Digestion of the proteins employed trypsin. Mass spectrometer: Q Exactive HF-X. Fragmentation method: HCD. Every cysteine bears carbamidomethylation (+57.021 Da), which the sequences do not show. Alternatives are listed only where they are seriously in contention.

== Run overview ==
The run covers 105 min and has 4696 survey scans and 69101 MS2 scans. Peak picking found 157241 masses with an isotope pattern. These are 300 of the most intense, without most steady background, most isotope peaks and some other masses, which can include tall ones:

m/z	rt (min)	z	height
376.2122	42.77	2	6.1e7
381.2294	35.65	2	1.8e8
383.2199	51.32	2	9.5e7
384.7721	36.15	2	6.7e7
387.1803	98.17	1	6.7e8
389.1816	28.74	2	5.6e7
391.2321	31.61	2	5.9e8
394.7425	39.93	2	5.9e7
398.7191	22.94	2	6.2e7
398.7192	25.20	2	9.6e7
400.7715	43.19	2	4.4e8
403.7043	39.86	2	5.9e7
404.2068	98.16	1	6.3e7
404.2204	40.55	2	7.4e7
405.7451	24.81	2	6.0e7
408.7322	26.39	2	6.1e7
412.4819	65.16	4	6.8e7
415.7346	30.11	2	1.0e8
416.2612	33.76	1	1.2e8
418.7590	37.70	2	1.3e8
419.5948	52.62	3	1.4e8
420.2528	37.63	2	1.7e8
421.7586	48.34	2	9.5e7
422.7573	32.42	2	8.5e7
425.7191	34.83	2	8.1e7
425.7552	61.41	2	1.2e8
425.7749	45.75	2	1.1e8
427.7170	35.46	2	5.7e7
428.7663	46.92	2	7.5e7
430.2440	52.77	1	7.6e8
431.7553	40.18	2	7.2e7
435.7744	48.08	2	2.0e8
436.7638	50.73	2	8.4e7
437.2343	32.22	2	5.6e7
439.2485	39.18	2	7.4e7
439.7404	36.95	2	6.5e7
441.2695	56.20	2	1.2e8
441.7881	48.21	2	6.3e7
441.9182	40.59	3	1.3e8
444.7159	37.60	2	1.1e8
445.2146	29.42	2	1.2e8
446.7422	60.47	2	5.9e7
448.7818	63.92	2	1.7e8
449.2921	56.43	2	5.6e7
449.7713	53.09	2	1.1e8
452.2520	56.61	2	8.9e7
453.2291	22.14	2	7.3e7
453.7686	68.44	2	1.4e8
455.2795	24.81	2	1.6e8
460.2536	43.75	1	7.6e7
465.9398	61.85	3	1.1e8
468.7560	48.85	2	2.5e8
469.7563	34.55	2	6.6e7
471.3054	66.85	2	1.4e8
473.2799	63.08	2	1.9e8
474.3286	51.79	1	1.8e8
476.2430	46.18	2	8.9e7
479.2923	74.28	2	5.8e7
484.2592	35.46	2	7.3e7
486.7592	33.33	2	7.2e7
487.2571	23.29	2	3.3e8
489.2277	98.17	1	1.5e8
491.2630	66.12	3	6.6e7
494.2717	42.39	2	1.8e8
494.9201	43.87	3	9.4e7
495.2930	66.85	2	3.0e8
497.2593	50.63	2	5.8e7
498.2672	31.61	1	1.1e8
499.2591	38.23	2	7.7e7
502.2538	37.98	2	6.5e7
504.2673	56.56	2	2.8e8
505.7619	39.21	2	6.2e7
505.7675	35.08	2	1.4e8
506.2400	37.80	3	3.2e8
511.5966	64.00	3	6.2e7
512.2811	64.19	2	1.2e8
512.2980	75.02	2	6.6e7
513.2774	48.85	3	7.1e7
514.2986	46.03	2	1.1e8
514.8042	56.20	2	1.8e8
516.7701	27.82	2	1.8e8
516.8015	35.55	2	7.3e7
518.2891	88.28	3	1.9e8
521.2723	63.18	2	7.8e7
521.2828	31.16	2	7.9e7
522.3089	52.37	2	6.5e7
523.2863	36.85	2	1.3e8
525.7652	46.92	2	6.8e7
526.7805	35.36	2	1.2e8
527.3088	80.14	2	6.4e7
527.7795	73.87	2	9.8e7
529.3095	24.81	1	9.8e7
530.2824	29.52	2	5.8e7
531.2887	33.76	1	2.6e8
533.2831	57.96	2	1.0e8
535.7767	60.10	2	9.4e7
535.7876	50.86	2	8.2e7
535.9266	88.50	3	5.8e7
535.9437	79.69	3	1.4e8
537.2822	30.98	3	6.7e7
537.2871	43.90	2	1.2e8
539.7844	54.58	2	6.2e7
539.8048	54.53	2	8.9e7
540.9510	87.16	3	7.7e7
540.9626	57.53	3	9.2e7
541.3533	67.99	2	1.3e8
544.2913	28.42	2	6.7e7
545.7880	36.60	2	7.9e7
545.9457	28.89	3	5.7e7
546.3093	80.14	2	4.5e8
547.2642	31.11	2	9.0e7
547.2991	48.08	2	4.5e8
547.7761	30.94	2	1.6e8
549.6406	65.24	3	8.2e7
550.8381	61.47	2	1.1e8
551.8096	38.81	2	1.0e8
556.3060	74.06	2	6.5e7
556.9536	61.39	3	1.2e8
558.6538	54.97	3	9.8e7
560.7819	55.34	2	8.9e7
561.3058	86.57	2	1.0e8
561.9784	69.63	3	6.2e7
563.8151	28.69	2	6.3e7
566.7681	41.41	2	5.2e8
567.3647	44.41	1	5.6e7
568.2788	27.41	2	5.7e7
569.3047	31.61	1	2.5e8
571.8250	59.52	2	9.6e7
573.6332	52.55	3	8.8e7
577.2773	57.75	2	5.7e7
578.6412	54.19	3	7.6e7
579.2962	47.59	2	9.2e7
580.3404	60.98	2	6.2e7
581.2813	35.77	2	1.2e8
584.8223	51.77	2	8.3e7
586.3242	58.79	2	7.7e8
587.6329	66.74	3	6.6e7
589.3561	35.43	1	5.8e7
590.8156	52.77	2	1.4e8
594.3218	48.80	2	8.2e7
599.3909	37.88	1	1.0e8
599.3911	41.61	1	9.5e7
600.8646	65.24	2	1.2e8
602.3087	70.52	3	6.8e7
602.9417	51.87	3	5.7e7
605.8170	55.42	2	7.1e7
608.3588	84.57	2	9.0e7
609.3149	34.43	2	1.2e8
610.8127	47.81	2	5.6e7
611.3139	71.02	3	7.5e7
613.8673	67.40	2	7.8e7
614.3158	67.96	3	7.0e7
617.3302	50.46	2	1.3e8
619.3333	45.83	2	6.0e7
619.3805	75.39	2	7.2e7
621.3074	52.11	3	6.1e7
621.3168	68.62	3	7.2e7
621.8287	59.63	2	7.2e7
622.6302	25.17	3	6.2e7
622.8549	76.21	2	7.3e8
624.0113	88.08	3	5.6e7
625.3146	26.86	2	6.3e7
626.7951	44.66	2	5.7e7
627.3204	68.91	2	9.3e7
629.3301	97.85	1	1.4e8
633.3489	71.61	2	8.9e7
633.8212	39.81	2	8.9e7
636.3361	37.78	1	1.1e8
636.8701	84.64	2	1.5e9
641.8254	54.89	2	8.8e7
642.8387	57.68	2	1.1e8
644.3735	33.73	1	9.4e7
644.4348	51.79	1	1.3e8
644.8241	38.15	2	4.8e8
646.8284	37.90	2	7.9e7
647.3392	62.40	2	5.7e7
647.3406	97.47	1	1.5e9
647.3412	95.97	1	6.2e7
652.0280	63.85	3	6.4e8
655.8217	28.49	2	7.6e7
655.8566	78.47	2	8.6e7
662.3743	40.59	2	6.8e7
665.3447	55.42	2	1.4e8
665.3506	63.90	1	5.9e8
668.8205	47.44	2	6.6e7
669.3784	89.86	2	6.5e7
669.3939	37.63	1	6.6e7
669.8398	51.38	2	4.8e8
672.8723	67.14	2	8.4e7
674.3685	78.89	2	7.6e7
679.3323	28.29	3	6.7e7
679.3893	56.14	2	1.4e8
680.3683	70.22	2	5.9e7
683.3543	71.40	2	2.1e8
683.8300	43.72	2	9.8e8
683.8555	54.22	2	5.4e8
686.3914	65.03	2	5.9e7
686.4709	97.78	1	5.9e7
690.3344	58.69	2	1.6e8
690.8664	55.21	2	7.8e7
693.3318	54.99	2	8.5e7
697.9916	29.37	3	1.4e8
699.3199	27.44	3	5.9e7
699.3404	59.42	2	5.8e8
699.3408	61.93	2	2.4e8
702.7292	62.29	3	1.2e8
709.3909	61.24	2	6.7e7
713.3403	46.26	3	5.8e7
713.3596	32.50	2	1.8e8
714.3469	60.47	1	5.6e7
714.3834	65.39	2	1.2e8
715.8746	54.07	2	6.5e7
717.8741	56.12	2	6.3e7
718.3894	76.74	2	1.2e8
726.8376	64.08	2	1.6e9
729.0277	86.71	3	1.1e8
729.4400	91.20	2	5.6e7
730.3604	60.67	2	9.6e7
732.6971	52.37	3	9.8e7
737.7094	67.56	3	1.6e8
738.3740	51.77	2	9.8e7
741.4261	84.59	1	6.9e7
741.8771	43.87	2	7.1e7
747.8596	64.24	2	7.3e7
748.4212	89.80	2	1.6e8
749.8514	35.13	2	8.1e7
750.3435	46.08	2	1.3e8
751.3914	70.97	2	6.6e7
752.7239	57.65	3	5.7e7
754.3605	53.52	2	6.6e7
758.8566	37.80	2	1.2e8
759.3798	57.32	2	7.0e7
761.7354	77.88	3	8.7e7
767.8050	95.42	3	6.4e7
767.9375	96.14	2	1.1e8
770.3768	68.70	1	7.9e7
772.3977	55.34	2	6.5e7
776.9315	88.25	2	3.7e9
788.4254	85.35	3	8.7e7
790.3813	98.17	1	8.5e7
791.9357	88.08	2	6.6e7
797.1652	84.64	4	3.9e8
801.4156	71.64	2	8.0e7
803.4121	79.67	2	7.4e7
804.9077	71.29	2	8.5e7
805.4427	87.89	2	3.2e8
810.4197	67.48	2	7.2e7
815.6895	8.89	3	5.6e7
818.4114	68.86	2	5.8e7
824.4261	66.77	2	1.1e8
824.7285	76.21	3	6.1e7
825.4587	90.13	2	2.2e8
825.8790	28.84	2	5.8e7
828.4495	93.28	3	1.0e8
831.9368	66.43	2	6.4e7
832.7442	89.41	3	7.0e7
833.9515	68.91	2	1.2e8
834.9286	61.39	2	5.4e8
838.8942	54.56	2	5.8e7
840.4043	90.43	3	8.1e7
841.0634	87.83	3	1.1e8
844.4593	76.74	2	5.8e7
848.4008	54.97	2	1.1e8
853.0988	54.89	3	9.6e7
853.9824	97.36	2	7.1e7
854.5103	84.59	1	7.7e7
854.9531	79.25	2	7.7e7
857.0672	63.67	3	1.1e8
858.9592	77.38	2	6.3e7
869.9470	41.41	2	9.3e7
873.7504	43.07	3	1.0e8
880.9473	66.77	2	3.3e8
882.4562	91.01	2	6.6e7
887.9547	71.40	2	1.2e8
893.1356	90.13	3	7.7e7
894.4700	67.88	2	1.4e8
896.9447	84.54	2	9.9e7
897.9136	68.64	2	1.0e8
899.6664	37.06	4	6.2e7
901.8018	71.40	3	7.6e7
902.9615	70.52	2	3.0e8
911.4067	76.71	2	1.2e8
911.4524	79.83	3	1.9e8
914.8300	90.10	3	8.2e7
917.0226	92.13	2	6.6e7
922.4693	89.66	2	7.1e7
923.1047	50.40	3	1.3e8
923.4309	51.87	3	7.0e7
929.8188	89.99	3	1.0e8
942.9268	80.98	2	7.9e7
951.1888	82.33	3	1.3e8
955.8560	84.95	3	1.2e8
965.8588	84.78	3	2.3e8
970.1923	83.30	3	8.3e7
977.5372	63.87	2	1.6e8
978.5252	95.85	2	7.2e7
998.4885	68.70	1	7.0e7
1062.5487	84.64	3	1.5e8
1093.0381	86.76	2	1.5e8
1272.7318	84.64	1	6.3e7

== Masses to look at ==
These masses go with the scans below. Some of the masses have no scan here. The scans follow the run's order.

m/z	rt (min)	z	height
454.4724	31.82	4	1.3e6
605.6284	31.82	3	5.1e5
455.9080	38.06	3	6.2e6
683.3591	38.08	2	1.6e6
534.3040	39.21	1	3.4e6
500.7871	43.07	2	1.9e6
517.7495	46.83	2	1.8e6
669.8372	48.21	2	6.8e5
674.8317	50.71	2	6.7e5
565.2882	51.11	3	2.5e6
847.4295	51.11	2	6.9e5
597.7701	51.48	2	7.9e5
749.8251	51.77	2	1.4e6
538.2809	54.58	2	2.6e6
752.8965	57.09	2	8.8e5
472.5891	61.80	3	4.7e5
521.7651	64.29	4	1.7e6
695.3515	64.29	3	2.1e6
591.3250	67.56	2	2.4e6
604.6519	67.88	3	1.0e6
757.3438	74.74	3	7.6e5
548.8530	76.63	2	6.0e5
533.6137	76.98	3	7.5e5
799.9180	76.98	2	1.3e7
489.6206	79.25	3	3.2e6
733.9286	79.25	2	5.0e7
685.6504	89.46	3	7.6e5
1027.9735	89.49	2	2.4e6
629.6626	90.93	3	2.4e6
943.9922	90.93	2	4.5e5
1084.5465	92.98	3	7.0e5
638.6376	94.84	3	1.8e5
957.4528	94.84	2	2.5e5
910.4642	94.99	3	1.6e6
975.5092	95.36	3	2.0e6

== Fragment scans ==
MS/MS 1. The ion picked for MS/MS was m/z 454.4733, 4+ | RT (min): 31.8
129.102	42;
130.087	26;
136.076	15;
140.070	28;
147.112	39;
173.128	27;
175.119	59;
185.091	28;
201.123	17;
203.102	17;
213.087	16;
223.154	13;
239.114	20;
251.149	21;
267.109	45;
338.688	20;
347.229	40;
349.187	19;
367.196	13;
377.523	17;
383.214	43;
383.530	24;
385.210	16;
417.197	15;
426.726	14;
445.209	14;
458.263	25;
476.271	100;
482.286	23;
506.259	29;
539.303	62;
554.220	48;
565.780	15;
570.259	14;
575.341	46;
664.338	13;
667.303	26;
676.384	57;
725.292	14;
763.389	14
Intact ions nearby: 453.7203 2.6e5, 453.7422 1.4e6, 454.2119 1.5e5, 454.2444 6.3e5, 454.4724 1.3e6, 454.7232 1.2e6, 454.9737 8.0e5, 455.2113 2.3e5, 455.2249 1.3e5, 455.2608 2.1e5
Peptide call: HETADIHTFSHGVAHR
Conf.: 99%
Alternative assignments: none found
Peak identities: {"175.119": "y1", "223.154": "IH-28 internal", "239.114": "a2", "251.149": "IH internal", "267.109": "b2", "338.688": "y6^2+", "383.214": "y3", "383.530": "y10^3+", "445.209": "b12^3+", "482.286": "y4", "506.259": "y9^2+", "539.303": "y5", "554.220": "b5", "565.780": "y10-18^2+", "570.259": "b10^2+", "667.303": "b6", "763.389": "y7"}

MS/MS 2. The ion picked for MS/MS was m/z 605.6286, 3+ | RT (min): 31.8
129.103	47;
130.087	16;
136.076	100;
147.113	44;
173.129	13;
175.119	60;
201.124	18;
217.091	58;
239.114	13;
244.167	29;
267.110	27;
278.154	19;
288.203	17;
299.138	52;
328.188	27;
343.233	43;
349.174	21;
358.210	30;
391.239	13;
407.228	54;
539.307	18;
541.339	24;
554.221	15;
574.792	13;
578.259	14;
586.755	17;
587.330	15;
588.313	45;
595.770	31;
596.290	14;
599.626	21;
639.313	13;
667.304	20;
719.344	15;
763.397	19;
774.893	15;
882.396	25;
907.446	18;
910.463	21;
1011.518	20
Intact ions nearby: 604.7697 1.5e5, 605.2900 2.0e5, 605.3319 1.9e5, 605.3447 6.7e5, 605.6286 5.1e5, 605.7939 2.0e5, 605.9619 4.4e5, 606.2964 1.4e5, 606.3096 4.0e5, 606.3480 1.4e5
Same neutral mass as scan 1, in a different charge state and at about the same time. The peaks in common include scan 1's b2, b5, b6, y1, y5 and y7.
Peptide call: HETADIHTFSHGVAHR
Conf.: 99%
Alternative assignments: none found
Peak identities: {"175.119": "y1", "239.114": "a2", "267.110": "b2", "539.307": "y5", "554.221": "b5", "574.792": "y10^2+", "599.626": "parent-18^3+", "639.313": "a6", "667.304": "b6", "763.397": "y7", "774.893": "y14^2+", "910.463": "y8", "1011.518": "y9"}

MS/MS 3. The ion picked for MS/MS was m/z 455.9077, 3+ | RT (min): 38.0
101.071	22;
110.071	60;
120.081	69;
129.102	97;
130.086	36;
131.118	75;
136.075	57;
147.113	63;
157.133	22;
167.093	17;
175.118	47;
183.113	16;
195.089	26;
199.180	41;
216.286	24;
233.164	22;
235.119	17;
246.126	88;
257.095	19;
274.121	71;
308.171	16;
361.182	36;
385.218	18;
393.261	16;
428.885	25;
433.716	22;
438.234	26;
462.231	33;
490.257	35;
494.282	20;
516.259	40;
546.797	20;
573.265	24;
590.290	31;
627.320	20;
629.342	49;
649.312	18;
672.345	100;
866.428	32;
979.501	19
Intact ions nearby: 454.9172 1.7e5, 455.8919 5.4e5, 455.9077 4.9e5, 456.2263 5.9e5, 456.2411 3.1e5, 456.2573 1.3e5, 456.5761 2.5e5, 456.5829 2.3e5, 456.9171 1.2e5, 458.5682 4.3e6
Peptide call: LCIIGHPHGAYK
Conf.: 99%
Alternative assignments: none found
Peak identities: {"110.071": "H immonium", "129.102": "y1-18", "130.086": "y1-17", "136.075": "Y immonium", "147.113": "y1", "167.093": "GH-28 internal", "195.089": "GH internal", "235.119": "HP internal", "246.126": "a2", "274.121": "b2", "308.171": "IGH internal", "433.716": "y8^2+", "438.234": "y4", "490.257": "y9^2+", "546.797": "y10^2+", "672.345": "y6", "866.428": "y8", "979.501": "y9"}

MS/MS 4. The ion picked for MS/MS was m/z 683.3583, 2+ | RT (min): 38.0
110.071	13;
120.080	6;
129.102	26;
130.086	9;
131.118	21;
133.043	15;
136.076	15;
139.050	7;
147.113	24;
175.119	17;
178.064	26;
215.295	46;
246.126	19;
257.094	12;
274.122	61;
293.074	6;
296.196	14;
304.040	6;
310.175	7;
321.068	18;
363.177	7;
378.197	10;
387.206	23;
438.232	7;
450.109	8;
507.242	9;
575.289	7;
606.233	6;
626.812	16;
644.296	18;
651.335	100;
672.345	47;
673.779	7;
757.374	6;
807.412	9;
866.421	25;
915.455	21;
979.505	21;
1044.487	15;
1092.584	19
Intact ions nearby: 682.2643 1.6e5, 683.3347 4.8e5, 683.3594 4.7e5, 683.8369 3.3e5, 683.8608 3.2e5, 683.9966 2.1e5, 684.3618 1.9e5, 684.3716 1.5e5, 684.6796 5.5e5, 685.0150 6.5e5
The same neutral mass as scan 3, at another charge and at about the same time. The peaks in common include scan 3's b2, y1, y4, y6, y8 and y9.
Peptide call: LCIIGHPHGAYK
Conf.: 99%
Alternative assignments: none found
Peak identities: {"110.071": "H immonium", "129.102": "y1-18", "130.086": "y1-17", "133.043": "C(cam) immonium", "136.076": "Y immonium", "147.113": "y1", "246.126": "a2", "274.122": "b2", "310.175": "y2", "363.177": "PHGA internal", "387.206": "b3", "438.232": "y4", "575.289": "y5", "626.812": "y11^2+", "672.345": "y6", "866.421": "y8", "979.505": "y9", "1092.584": "y10"}

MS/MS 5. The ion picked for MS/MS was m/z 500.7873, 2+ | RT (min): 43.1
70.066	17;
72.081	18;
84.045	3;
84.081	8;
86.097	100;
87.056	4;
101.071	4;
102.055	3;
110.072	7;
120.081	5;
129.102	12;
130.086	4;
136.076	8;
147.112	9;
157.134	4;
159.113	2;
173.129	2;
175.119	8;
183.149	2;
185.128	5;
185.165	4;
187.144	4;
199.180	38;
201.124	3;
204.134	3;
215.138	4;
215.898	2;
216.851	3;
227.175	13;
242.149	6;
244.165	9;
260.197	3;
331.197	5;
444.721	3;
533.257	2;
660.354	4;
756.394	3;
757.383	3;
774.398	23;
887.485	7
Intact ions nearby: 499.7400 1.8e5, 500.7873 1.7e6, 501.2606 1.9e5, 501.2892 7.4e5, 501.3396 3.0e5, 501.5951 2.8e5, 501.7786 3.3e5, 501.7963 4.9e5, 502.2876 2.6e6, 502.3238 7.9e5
Peptide call: ALIGLSN(deam)SPK
Conf.: 60%
Alternative assignments: none found
Peak identities: {"70.066": "P immonium", "84.081": "K-17 immonium", "86.097": "L/I immonium", "129.102": "y1-18", "130.086": "y1-17", "147.112": "y1", "157.134": "a2", "173.129": "LS-28 internal", "185.128": "b2", "199.180": "LI-28 internal", "201.124": "LS internal", "227.175": "LI internal", "244.165": "y2", "331.197": "y3", "533.257": "y5"}

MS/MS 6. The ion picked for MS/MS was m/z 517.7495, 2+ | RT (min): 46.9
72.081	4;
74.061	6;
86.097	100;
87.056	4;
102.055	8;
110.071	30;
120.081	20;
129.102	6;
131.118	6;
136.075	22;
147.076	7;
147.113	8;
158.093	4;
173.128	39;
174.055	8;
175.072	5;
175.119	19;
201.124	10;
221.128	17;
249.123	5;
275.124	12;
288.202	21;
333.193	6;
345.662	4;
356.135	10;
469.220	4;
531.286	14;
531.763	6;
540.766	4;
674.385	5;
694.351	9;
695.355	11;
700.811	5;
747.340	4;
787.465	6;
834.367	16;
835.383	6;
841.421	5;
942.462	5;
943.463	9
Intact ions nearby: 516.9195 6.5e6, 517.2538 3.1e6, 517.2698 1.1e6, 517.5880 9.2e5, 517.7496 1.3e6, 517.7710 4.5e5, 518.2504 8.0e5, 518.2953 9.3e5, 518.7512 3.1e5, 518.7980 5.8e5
Peptide call: SLSDEWAAR
Conf.: 90%
Alternative assignments: none found
Peak identities: {"86.097": "L/I immonium", "102.055": "E immonium", "158.093": "y1-17", "173.128": "a2", "175.119": "y1", "201.124": "b2", "747.340": "y6", "834.367": "y7"}

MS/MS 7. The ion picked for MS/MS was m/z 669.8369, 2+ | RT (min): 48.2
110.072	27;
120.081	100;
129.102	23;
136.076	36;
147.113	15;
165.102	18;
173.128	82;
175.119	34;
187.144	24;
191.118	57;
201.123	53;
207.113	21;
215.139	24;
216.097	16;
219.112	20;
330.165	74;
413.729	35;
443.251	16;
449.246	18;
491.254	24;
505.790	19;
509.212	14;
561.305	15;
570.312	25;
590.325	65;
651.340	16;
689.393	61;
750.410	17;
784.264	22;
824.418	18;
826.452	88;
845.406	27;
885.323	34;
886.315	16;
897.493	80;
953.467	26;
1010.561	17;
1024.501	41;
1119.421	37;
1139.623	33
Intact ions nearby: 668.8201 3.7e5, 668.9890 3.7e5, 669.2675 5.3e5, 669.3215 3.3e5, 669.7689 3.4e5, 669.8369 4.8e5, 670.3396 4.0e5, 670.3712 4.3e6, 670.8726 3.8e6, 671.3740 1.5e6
Peptide call: AGSVAEQSFSSIR
Conf.: 85%
Alternative assignments: none found
Peak identities: {"120.081": "F immonium", "175.119": "y1", "216.097": "b3", "824.418": "y7", "953.467": "y8", "1024.501": "y9"}

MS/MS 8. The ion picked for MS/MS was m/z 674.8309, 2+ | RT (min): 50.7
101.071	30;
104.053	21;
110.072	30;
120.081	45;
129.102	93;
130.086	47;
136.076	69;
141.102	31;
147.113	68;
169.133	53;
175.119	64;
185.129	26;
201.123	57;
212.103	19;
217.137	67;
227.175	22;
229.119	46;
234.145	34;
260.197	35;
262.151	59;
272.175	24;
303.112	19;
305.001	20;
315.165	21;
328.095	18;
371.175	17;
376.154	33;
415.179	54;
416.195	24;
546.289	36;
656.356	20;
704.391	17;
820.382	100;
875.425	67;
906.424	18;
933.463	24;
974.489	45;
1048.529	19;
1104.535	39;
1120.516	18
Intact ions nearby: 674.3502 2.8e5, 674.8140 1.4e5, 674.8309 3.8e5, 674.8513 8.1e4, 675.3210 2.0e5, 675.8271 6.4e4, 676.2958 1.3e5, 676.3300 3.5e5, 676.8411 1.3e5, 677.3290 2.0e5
Peptide call: IMGNLGASDIDSR
Conf.: 90%
Alternative assignments: none found
Peak identities: {"104.053": "M immonium", "175.119": "y1", "217.137": "a2", "262.151": "y2", "303.112": "MGN internal", "416.195": "b4", "820.382": "y8", "933.463": "y9", "1104.535": "y11"}

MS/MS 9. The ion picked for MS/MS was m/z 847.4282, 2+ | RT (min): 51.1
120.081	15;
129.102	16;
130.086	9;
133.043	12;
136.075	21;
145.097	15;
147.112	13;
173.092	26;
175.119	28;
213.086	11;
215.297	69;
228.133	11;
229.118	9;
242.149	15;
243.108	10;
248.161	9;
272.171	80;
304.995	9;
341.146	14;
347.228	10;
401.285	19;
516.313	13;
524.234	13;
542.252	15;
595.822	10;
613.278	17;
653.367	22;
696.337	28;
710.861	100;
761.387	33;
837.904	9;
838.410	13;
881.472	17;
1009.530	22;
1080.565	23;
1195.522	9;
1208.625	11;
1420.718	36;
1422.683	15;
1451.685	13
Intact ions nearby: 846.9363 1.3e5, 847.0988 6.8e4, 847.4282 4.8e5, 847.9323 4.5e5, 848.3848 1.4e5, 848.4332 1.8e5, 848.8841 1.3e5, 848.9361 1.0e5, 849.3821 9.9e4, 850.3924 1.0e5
Peptide call: TATPDQAQEVHDLIR
Conf.: 99%
Alternative assignments: none found
Peak identities: {"145.097": "a2", "173.092": "b2", "175.119": "y1", "213.086": "PD internal", "229.118": "EV internal", "341.146": "PDQ internal", "401.285": "y3", "516.313": "y4", "595.822": "y10-18^2+", "653.367": "y5", "710.861": "y12^2+", "761.387": "y13^2+", "838.410": "parent-18^2+", "881.472": "y7", "1009.530": "y8", "1080.565": "y9", "1208.625": "y10", "1420.718": "y12"}

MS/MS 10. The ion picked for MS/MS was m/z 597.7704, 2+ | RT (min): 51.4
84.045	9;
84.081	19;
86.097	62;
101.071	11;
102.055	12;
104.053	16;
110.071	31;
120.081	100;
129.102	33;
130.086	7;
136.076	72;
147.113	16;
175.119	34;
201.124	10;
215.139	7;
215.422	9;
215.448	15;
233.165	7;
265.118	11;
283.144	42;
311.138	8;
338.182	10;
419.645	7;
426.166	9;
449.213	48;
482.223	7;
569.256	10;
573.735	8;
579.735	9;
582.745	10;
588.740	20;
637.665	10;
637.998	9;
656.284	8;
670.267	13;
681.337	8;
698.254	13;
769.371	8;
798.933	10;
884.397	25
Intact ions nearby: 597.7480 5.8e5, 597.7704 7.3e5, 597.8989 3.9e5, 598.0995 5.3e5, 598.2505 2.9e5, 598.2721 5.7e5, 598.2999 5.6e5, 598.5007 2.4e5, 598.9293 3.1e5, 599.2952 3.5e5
Peptide call: FYDLSSGYDK
Conf.: 99%
Alternative assignments: none found
Peak identities: {"84.081": "K-17 immonium", "86.097": "L/I immonium", "120.081": "F immonium", "129.102": "y1-18", "130.086": "y1-17", "136.076": "Y immonium", "147.113": "y1", "201.124": "LS internal", "283.144": "a2", "311.138": "b2", "426.166": "b3", "482.223": "y4", "569.256": "y5", "656.284": "y6", "769.371": "y7", "884.397": "y8"}

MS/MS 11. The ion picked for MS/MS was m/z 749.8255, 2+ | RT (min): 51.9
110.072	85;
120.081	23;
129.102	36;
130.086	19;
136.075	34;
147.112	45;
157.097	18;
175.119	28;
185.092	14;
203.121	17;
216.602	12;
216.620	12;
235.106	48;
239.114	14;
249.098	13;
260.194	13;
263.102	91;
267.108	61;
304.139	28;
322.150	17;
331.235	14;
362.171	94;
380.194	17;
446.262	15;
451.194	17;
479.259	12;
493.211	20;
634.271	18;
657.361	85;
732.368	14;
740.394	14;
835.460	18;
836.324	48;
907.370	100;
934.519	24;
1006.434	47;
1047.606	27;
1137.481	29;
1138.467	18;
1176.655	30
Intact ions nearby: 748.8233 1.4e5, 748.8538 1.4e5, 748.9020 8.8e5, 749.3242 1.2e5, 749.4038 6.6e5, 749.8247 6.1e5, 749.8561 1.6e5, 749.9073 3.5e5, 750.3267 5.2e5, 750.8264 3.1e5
Peptide call: DFVMVASDCNQGR
Conf.: 99%
Alternative assignments: none found
Peak identities: {"120.081": "F immonium", "175.119": "y1", "235.106": "a2", "263.102": "b2", "362.171": "b3", "493.211": "b4", "634.271": "y5", "836.324": "y7", "907.370": "y8", "1006.434": "y9", "1137.481": "y10"}

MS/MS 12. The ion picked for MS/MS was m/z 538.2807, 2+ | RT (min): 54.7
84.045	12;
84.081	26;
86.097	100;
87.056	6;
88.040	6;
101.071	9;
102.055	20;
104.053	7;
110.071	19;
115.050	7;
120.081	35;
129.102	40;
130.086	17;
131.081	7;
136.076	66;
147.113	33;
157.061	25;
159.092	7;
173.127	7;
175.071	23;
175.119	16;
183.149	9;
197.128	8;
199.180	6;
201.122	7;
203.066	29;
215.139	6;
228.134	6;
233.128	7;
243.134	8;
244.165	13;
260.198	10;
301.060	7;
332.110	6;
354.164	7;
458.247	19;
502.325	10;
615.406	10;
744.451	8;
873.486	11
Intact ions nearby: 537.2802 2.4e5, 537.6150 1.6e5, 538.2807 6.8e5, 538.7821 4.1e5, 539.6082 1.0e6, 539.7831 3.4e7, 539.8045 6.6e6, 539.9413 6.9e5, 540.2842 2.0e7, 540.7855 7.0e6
Peptide call: SN(deam)EEIELIK
Conf.: 99%
Alternative assignments: none found
Peak identities: {"84.045": "E-18 immonium", "84.081": "K-17 immonium", "86.097": "L/I immonium", "102.055": "E immonium", "129.102": "y1-18", "130.086": "y1-17", "147.113": "y1", "175.071": "a2", "203.066": "b2", "260.198": "y2", "332.110": "b3", "502.325": "y4", "615.406": "y5", "744.451": "y6", "873.486": "y7"}

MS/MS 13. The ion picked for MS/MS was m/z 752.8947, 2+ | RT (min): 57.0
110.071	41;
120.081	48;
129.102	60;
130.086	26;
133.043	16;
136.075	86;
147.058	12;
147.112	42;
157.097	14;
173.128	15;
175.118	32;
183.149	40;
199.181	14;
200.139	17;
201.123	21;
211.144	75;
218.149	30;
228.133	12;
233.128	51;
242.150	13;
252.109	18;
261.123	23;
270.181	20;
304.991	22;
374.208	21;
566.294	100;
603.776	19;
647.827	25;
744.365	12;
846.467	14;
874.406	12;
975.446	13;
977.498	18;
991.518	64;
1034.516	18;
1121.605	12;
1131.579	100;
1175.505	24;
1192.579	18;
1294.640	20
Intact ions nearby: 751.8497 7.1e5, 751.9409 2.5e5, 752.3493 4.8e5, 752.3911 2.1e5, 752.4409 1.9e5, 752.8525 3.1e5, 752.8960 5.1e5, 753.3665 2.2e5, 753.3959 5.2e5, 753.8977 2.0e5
Peptide call: IPYPGMTNAQTLAK
Conf.: 99%
Alternative assignments: none found
Peak identities: {"129.102": "y1-18", "130.086": "y1-17", "136.075": "Y immonium", "147.112": "y1", "183.149": "a2", "200.139": "y2-18", "201.123": "y2-17", "211.144": "b2", "218.149": "y2", "233.128": "PY-28 internal", "261.123": "PY internal", "374.208": "b3", "566.294": "y11^2+", "647.827": "y12^2+", "846.467": "y8", "874.406": "b8", "977.498": "y9", "1034.516": "y10", "1131.579": "y11", "1294.640": "y12"}

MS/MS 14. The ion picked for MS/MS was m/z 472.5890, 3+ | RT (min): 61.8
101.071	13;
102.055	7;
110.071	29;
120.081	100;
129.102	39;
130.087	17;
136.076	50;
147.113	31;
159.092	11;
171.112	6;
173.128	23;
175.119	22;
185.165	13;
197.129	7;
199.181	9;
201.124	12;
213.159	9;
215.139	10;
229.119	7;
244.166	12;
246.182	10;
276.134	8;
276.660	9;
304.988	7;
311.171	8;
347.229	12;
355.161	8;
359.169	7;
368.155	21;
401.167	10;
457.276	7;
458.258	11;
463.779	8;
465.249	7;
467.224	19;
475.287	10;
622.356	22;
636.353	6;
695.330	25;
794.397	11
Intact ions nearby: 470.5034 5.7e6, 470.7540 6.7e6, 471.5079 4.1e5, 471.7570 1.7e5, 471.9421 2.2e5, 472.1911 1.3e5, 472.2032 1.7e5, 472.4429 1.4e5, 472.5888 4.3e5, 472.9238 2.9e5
Peptide call: TEHVIDVFQTVK
Conf.: 99%
Alternative assignments: none found
Peak identities: {"101.071": "Q immonium", "102.055": "E immonium", "110.071": "H immonium", "120.081": "F immonium", "129.102": "y1-18", "130.087": "y1-17", "147.113": "y1", "173.128": "TV-28 internal", "185.165": "VI-28 internal", "201.124": "TV internal", "213.159": "VI internal", "229.119": "ID internal", "246.182": "y2", "276.134": "FQ internal", "347.229": "y3", "368.155": "b3", "457.276": "y4-18", "458.258": "y4-17", "467.224": "b4", "475.287": "y4", "622.356": "y5", "695.330": "b6", "794.397": "b7"}

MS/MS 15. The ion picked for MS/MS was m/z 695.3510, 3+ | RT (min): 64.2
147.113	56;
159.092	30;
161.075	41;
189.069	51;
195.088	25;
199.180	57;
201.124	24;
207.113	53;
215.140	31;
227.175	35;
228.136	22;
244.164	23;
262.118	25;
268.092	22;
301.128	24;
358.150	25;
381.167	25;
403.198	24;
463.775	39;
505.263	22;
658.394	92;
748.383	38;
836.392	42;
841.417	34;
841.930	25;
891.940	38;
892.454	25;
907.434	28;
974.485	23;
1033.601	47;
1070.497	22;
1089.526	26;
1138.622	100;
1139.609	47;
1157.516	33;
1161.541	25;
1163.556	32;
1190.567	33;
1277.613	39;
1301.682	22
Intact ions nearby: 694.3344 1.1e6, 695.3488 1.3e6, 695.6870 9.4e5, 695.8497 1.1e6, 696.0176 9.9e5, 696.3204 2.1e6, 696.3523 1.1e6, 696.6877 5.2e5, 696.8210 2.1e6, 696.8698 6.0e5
Peptide call: GMLTWGHYPDLGRPEVQK
Conf.: 90%
Alternative assignments: none found
Peak identities: {"147.113": "y1", "159.092": "W immonium", "161.075": "a2", "189.069": "b2", "358.150": "GHY internal", "381.167": "WGH internal", "403.198": "b4", "463.775": "y8^2+", "748.383": "y13^2+", "841.417": "y14^2+", "891.940": "y15^2+", "1138.622": "y10", "1301.682": "y11"}

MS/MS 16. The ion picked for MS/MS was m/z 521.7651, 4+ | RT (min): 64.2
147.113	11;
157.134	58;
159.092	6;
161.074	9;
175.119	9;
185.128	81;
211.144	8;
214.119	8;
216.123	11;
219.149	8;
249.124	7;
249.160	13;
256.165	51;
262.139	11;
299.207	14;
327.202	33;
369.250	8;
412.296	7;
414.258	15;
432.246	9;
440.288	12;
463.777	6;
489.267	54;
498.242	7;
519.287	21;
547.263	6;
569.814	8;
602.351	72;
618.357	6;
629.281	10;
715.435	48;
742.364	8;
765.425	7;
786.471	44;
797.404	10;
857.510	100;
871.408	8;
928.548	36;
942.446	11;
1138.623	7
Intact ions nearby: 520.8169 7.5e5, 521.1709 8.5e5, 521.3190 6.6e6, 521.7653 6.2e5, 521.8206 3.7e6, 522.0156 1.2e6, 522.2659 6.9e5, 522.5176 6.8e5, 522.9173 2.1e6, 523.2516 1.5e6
The same neutral mass as scan 15, in a different charge state and at about the same time. Shared peaks include that scan's y1, y8^2+ and y10.
Peptide call: GMLTWGHYPDLGRPEVQK
Conf.: 60%
Alternative assignments: none found
Peak identities: {"147.113": "y1", "159.092": "W immonium", "161.074": "a2", "463.777": "y8^2+", "569.814": "y10^2+", "1138.623": "y10"}
Apparently also in the isolation window: LAAAILGGIDK/2 at m/z 521.32, with b2 185.128, b3 256.165, y2 262.139, b4 327.202, y4 432.246, b5 440.288, y5 489.267, y6 602.351, y7 715.435, y8 786.471, y9 857.510, y10 928.548

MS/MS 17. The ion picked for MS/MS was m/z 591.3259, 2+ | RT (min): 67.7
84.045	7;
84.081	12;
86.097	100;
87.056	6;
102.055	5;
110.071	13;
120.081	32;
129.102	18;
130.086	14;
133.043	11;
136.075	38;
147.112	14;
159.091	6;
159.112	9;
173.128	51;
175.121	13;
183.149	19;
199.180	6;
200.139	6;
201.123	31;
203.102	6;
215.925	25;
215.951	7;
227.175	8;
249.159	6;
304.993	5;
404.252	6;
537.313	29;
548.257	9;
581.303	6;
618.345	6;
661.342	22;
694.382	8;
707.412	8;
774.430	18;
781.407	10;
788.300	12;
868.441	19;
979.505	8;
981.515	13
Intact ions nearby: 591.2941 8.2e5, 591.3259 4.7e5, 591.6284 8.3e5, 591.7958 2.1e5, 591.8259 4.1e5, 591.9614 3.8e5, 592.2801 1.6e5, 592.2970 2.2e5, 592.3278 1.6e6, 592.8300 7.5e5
Peptide call: SLLSYVDTGVK
Conf.: 99%
Alternative assignments: none found
Peak identities: {"84.081": "K-17 immonium", "86.097": "L/I immonium", "129.102": "y1-18", "130.086": "y1-17", "136.075": "Y immonium", "147.112": "y1", "173.128": "a2", "199.180": "LL-28 internal", "201.123": "b2", "227.175": "LL internal", "404.252": "y4", "618.345": "y6", "781.407": "y7", "868.441": "y8", "981.515": "y9"}

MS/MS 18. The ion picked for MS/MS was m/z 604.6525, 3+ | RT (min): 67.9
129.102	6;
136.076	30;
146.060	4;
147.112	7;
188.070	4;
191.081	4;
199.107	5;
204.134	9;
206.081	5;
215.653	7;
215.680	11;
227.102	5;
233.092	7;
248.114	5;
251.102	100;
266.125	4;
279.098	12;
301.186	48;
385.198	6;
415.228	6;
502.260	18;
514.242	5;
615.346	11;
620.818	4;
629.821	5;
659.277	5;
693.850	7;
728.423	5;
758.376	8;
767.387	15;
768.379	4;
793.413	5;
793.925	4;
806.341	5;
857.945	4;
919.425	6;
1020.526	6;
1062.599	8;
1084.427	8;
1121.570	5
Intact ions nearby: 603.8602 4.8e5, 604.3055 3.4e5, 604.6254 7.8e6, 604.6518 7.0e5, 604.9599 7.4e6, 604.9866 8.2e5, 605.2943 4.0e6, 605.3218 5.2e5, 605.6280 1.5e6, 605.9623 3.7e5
Peptide call: PEASVEHPEAVLQLHR
Conf.: 35%
Alternative assignments: none found
Peak identities: {"199.107": "a2", "227.102": "b2", "793.413": "y14^2+", "857.945": "y15^2+", "1062.599": "y9"}

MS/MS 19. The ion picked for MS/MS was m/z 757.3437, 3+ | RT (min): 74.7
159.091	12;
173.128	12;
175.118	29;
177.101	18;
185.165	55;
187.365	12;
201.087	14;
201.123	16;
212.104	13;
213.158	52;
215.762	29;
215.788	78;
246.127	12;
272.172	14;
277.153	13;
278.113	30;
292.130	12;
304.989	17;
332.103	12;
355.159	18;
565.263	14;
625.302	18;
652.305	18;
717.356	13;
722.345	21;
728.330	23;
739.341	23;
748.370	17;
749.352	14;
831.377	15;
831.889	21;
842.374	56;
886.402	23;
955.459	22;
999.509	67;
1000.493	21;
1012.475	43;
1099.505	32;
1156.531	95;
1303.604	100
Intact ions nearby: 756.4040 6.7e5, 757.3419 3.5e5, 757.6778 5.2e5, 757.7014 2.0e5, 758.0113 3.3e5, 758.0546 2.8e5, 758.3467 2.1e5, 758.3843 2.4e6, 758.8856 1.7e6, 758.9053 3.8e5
Peptide call: EAYNMFACNGILFNHESPR
Conf.: 90%
Alternative assignments: none found
Peak identities: {"175.118": "y1", "201.087": "b2", "272.172": "y2", "625.302": "y5", "722.345": "y12^2+", "739.341": "y6", "749.352": "y13-17^2+", "886.402": "y7", "999.509": "y8"}

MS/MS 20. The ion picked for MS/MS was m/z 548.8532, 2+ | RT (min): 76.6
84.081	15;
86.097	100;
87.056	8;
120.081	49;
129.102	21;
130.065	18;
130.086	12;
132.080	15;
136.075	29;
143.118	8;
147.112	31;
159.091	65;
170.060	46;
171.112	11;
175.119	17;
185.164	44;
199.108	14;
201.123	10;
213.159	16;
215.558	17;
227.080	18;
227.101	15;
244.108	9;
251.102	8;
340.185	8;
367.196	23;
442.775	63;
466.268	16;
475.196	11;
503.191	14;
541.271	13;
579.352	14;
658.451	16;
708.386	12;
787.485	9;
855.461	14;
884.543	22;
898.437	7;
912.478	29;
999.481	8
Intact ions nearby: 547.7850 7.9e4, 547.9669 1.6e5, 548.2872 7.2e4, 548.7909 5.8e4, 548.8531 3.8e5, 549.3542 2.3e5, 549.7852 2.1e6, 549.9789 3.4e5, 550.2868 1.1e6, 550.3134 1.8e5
Peptide call: VLPELLLTAK
Conf.: 90%
Alternative assignments: none found
Peak identities: {"84.081": "K-17 immonium", "86.097": "L/I immonium", "129.102": "y1-18", "130.086": "y1-17", "147.112": "y1", "185.164": "a2", "201.123": "y2-17", "213.159": "b2", "340.185": "LPE internal", "442.775": "y8^2+", "658.451": "y6", "787.485": "y7", "884.543": "y8"}

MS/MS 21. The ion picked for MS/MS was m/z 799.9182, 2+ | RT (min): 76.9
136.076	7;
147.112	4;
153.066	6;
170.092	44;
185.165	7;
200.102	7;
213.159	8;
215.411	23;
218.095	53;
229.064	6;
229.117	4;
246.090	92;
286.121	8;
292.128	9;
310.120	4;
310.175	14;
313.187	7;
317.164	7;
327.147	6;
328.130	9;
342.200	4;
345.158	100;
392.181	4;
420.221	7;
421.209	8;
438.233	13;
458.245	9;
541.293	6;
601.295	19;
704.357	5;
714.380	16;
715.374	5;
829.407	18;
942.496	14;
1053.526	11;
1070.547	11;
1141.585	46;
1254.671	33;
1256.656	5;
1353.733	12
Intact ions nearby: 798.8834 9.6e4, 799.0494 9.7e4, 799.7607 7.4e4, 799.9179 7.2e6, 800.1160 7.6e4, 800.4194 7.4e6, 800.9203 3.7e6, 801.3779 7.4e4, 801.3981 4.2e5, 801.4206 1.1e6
Peptide call: NMVIAQIDLYQYK
Conf.: 99%
Alternative assignments: none found
Peak identities: {"136.076": "Y immonium", "147.112": "y1", "185.165": "VI-28 internal", "200.102": "AQ internal", "213.159": "VI internal", "218.095": "a2", "229.064": "b2-17", "229.117": "ID internal", "246.090": "b2", "292.128": "YQ internal", "310.175": "y2", "313.187": "IAQ internal", "317.164": "a3", "327.147": "b3-18", "328.130": "b3-17", "342.200": "IDL internal", "345.158": "b3", "392.181": "DLY internal", "420.221": "y3-18", "421.209": "y3-17", "438.233": "y3", "458.245": "b4", "601.295": "y4", "714.380": "y5", "829.407": "y6", "942.496": "y7", "1053.526": "y8-17", "1070.547": "y8", "1141.585": "y9", "1254.671": "y10", "1353.733": "y11"}

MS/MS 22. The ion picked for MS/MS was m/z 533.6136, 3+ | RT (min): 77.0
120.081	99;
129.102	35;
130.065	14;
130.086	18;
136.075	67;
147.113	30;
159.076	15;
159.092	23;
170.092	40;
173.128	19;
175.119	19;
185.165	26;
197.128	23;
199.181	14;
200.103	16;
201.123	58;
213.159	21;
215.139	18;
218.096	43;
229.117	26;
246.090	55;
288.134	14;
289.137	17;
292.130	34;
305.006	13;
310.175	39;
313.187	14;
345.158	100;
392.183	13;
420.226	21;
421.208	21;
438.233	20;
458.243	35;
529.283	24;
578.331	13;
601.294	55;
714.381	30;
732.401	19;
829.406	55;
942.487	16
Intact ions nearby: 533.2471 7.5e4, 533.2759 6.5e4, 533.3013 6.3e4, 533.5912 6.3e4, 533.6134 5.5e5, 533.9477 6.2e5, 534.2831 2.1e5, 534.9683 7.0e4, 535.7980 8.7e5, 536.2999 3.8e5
Same neutral mass as scan 21, at another charge and at about the same time. Recurring here: that scan's b4, y1, y2, y3, y4, y5, y6 and y7.
Peptide call: NMVIAQIDLYQYK
Conf.: 99%
Alternative assignments: none found
Peak identities: {"129.102": "y1-18", "130.086": "y1-17", "136.075": "Y immonium", "147.113": "y1", "185.165": "VI-28 internal", "200.103": "AQ internal", "201.123": "ID-28 internal", "213.159": "VI internal", "218.096": "a2", "229.117": "ID internal", "246.090": "b2", "292.130": "YQ internal", "310.175": "y2", "313.187": "IAQ internal", "345.158": "b3", "392.183": "DLY internal", "420.226": "y3-18", "421.208": "y3-17", "438.233": "y3", "458.243": "b4", "529.283": "b5", "601.294": "y4", "714.381": "y5", "829.406": "y6", "942.487": "y7"}

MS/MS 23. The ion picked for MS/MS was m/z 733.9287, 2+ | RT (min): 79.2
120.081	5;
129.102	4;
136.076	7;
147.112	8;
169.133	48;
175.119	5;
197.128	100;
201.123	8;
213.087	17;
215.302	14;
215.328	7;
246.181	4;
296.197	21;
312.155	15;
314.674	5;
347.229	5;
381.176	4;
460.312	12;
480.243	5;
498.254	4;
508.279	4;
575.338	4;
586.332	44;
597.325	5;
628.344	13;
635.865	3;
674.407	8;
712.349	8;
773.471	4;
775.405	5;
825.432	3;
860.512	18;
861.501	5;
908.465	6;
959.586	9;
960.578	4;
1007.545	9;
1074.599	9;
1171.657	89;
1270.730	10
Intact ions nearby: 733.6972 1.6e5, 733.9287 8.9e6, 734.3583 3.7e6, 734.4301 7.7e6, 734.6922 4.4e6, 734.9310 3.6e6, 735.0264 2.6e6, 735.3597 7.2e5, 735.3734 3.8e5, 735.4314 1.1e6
Peptide call: VPVPDVSVVDLTVK
Conf.: 99%
Alternative assignments: none found
Peak identities: {"129.102": "y1-18", "147.112": "y1", "169.133": "a2", "197.128": "b2", "201.123": "TV internal", "213.087": "PD internal", "246.181": "y2", "296.197": "b3", "312.155": "VPD internal", "347.229": "y3", "460.312": "y4", "498.254": "PDVSV internal", "508.279": "b5", "575.338": "y5", "586.332": "y11^2+", "597.325": "PDVSVV internal", "635.865": "y12^2+", "674.407": "y6", "773.471": "y7", "860.512": "y8", "959.586": "y9", "1007.545": "b10", "1074.599": "y10", "1171.657": "y11", "1270.730": "y12"}

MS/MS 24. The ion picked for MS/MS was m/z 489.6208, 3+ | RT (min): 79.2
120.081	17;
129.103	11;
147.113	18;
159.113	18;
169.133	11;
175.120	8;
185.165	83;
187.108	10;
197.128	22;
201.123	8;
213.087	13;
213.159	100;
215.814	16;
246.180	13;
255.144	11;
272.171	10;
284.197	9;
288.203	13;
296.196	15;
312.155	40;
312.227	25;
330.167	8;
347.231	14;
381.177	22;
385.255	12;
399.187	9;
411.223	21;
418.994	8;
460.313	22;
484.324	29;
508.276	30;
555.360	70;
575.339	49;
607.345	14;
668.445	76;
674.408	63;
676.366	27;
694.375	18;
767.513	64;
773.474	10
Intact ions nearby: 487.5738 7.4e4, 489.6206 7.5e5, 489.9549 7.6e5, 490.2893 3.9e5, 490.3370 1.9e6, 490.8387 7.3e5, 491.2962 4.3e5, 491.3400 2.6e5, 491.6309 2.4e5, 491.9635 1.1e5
Same neutral mass as scan 23, in a different charge state and at about the same time. The peaks in common include that scan's b5, y1, y2, y3, y4, y5, y6 and y7.
Peptide call: VPVPDVSVVDLTVK
Conf.: 99%
Alternative assignments: none found
Peak identities: {"129.103": "y1-18", "147.113": "y1", "169.133": "a2", "197.128": "b2", "246.180": "y2", "296.196": "b3", "312.155": "VPD internal", "330.167": "DLT internal", "347.231": "y3", "399.187": "PDVS internal", "411.223": "VPDV internal", "460.313": "y4", "508.276": "b5", "575.339": "y5", "607.345": "b6", "674.408": "y6", "676.366": "b7-18", "694.375": "b7", "773.474": "y7"}

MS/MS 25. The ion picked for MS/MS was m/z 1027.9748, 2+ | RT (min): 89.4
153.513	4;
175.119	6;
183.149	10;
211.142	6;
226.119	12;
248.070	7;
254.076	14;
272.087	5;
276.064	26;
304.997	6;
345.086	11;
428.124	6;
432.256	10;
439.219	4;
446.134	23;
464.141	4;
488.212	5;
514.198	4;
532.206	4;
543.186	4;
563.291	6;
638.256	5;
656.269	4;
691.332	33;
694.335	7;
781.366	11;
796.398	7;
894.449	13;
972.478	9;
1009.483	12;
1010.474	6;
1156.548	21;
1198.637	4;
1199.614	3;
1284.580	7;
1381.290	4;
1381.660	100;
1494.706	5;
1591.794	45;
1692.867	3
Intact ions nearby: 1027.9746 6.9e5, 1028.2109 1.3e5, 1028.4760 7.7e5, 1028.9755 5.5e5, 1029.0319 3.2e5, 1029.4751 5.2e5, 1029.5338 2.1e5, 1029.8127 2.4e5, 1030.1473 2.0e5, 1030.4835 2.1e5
Peptide call: DCSTPLPQFDLSMMGVTR
Conf.: 99%
Alternative assignments: none found
Peak identities: {"175.119": "y1", "183.149": "PL-28 internal", "211.142": "PL internal", "226.119": "PQ internal", "248.070": "a2", "276.064": "b2", "345.086": "b3-18", "432.256": "y4", "446.134": "b4-18", "464.141": "b4", "488.212": "PQFD internal", "543.186": "b5-18", "563.291": "y5", "656.269": "b6-18", "691.332": "y12^2+", "694.335": "y6", "781.366": "y7", "796.398": "y14^2+", "894.449": "y8", "1009.483": "y9", "1156.548": "y10", "1381.660": "y12", "1591.794": "y14"}

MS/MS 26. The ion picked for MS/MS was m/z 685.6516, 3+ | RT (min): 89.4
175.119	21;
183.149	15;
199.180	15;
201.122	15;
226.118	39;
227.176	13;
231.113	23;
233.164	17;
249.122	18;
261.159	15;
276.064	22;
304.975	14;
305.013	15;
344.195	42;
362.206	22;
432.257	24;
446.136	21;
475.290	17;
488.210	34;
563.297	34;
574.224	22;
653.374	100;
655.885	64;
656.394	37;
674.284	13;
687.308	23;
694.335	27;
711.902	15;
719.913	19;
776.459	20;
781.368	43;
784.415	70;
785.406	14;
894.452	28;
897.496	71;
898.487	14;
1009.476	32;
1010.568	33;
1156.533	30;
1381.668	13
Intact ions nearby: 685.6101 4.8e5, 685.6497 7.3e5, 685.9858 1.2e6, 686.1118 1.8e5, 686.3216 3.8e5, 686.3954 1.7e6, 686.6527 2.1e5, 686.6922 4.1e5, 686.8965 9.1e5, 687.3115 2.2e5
The same neutral mass as scan 25, in a different charge state and at about the same time. Recurring here: scan 25's y4, y5, y6, y7, y8, y9, y10 and y12.
Peptide call: DCSTPLPQFDLSMMGVTR
Conf.: 99%
Alternative assignments: none found
Peak identities: {"175.119": "y1", "276.064": "b2", "432.257": "y4", "446.136": "b4-18", "488.210": "PQFD internal", "563.297": "y5", "674.284": "b6", "694.335": "y6", "781.368": "y7", "894.452": "y8", "1009.476": "y9", "1156.533": "y10", "1381.668": "y12"}

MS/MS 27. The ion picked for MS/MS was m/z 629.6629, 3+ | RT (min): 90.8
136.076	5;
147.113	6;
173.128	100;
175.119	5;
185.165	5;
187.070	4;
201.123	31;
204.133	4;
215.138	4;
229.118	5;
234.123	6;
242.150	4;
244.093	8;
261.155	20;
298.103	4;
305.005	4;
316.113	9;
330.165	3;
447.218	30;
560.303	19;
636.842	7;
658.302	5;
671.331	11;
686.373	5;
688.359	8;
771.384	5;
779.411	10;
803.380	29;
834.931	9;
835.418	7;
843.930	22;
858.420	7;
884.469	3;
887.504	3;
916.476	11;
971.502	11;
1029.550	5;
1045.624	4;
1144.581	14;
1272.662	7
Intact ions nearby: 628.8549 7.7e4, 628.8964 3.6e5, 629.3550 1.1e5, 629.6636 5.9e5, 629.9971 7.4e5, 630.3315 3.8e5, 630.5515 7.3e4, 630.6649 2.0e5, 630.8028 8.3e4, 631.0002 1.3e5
Peptide call: SLEGEVKDLIDQLGEGGK
Conf.: 99%
Alternative assignments: none found
Peak identities: {"147.113": "y1", "173.128": "a2", "187.070": "EG internal", "201.123": "b2", "204.133": "y2", "229.118": "EV internal", "242.150": "QL internal", "244.093": "DQ internal", "261.155": "y3", "298.103": "EGE-18 internal", "316.113": "EGE internal", "330.165": "b3", "447.218": "y5", "560.303": "y6", "636.842": "y12^2+", "671.331": "y7-17", "686.373": "y13^2+", "688.359": "y7", "779.411": "y15^2+", "803.380": "y8", "834.931": "y16-18^2+", "835.418": "y16-17^2+", "843.930": "y16^2+", "858.420": "b8", "916.476": "y9", "971.502": "b9", "1029.550": "y10", "1144.581": "y11"}

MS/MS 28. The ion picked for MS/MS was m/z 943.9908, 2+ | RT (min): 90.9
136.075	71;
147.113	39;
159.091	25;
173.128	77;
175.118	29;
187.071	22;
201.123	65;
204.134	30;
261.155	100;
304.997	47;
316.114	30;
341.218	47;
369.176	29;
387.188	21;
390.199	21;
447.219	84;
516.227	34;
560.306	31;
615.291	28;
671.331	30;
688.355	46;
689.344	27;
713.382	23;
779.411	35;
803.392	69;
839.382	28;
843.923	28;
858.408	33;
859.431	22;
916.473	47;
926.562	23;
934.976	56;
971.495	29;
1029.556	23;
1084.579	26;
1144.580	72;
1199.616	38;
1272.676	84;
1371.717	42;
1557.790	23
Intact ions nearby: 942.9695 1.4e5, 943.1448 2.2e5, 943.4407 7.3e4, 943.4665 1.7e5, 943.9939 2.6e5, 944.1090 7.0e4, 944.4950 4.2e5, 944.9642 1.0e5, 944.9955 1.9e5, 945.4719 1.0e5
Same neutral mass as scan 27, at another charge and at about the same time. Shared peaks include that scan's y6, y7, y8, y9, y10, y11, y15^2+ and y16^2+.
Peptide call: SLEGEVKDLIDQLGEGGK
Conf.: 99%
Alternative assignments: none found
Peak identities: {"147.113": "y1", "173.128": "a2", "187.071": "EG internal", "201.123": "b2", "204.134": "y2", "261.155": "y3", "316.114": "EGE internal", "369.176": "b4-18", "387.188": "b4", "390.199": "y4", "447.219": "y5", "516.227": "b5", "560.306": "y6", "615.291": "b6", "671.331": "y7-17", "688.355": "y7", "779.411": "y15^2+", "803.392": "y8", "843.923": "y16^2+", "858.408": "b8", "916.473": "y9", "934.976": "parent-18^2+", "971.495": "b9", "1029.556": "y10", "1084.579": "b10", "1144.580": "y11", "1199.616": "b11", "1272.676": "y12", "1557.790": "y15"}

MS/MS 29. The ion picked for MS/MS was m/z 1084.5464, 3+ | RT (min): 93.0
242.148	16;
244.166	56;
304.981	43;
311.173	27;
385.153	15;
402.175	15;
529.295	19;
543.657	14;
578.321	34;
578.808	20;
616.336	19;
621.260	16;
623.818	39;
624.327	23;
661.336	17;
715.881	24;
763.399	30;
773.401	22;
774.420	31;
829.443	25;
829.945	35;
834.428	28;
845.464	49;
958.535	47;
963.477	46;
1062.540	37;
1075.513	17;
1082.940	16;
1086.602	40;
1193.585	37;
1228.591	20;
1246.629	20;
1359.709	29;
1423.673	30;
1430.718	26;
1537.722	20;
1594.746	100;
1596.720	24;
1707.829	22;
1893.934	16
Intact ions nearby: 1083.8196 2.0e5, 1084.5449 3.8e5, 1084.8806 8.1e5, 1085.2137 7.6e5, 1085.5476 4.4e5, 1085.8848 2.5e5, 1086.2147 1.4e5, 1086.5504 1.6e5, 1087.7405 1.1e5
Peptide call: NPVHVNLALQCIANIGNTEMVEAFSGEVPK
Conf.: 99%
Alternative assignments: none found
Peak identities: {"242.148": "LQ internal", "244.166": "y2", "311.173": "b3", "529.295": "y5", "616.336": "y6", "623.818": "b11^2+", "661.336": "b6", "715.881": "b13^2+", "763.399": "y7", "774.420": "b7", "829.443": "b15^2+", "829.945": "b15^2+ 13C", "834.428": "y8", "845.464": "b8", "958.535": "b9", "963.477": "y9", "1062.540": "y10", "1086.602": "b10", "1193.585": "y11", "1246.629": "b11", "1359.709": "b12", "1423.673": "y13", "1537.722": "y14", "1594.746": "y15", "1707.829": "y16"}

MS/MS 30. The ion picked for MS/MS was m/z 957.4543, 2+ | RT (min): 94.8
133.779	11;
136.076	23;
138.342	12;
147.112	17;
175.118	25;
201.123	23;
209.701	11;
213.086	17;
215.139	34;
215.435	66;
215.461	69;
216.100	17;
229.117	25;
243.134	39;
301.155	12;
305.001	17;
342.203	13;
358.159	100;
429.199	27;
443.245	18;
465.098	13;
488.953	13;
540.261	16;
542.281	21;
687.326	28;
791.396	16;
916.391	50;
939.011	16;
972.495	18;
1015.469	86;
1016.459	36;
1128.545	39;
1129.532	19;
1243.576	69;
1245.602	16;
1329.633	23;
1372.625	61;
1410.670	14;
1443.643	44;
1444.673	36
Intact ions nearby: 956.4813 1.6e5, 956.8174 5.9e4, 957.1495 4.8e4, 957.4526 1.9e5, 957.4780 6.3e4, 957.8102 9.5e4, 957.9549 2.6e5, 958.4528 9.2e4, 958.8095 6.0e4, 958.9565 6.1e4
Peptide call: LEDLAEDIVNDFAYMR
Conf.: 99%
Alternative assignments: none found
Peak identities: {"136.076": "Y immonium", "175.118": "y1", "201.123": "DL-28 internal", "215.139": "a2", "229.117": "DL internal", "243.134": "b2", "358.159": "b3", "429.199": "EDLA internal", "540.261": "y4", "542.281": "b5", "687.326": "y5", "916.391": "y7", "1015.469": "y8", "1128.545": "y9", "1243.576": "y10", "1372.625": "y11", "1443.643": "y12"}

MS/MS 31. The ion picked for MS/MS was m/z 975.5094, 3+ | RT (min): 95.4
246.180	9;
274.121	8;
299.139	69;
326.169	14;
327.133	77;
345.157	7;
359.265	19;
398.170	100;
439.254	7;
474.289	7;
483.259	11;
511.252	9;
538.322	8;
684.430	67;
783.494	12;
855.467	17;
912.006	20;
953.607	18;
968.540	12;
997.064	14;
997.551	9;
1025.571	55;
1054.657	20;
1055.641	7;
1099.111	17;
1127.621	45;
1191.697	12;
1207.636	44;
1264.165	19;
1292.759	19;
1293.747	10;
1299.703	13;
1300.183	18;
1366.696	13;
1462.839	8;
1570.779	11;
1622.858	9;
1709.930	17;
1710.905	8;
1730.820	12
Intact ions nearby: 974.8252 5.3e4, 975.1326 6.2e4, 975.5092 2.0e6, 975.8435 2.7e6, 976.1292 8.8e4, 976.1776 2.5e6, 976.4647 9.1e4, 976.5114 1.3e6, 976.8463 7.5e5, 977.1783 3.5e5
Peptide call: YYALCGFGGILSCGITHTGIVPLDLVK
Conf.: 99%
Alternative assignments: none found
Peak identities: {"246.180": "y2", "274.121": "LC internal", "299.139": "a2", "326.169": "PLD internal", "327.133": "b2", "345.157": "ALC internal", "359.265": "y3", "398.170": "b3", "439.254": "PLDL internal", "474.289": "y4", "483.259": "a4", "511.252": "b4", "538.322": "PLDLV internal", "684.430": "y6", "783.494": "y7", "855.467": "y16^2+", "912.006": "y17^2+", "953.607": "y9", "968.540": "y18^2+", "997.064": "y19^2+", "1025.571": "y20^2+", "1054.657": "y10", "1099.111": "y21^2+", "1127.621": "y22^2+", "1191.697": "y11", "1207.636": "y23^2+", "1264.165": "y24^2+", "1292.759": "y12", "1299.703": "y25^2+", "1462.839": "y14", "1709.930": "y16"}

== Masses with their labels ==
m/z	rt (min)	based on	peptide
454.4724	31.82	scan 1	HETADIHTFSHGVAHR
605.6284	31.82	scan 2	HETADIHTFSHGVAHR
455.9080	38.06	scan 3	LCIIGHPHGAYK
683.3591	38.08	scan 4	LCIIGHPHGAYK
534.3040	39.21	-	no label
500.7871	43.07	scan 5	ALIGLSN(deam)SPK (uncertain)
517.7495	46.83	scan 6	SLSDEWAAR
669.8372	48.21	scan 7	AGSVAEQSFSSIR
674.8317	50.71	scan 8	IMGNLGASDIDSR
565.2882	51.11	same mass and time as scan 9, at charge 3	TATPDQAQEVHDLIR
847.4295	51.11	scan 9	TATPDQAQEVHDLIR
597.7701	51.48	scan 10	FYDLSSGYDK
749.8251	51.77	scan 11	DFVMVASDCNQGR
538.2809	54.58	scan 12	SN(deam)EEIELIK
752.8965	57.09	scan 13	IPYPGMTNAQTLAK
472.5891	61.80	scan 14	TEHVIDVFQTVK
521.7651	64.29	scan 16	GMLTWGHYPDLGRPEVQK (uncertain)
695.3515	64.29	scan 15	GMLTWGHYPDLGRPEVQK
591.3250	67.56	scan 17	SLLSYVDTGVK
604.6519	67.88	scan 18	PEASVEHPEAVLQLHR (only a guess)
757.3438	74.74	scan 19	EAYNMFACNGILFNHESPR
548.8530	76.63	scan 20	VLPELLLTAK
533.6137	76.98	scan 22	NMVIAQIDLYQYK
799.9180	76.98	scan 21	NMVIAQIDLYQYK
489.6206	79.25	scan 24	VPVPDVSVVDLTVK
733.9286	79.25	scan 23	VPVPDVSVVDLTVK
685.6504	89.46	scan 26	DCSTPLPQFDLSMMGVTR
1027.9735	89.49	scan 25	DCSTPLPQFDLSMMGVTR
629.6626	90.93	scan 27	SLEGEVKDLIDQLGEGGK
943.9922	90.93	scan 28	SLEGEVKDLIDQLGEGGK
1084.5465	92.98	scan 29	NPVHVNLALQCIANIGNTEMVEAFSGEVPK
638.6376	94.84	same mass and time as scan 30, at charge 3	LEDLAEDIVNDFAYMR
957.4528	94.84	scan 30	LEDLAEDIVNDFAYMR
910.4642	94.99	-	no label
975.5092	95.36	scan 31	YYALCGFGGILSCGITHTGIVPLDLVK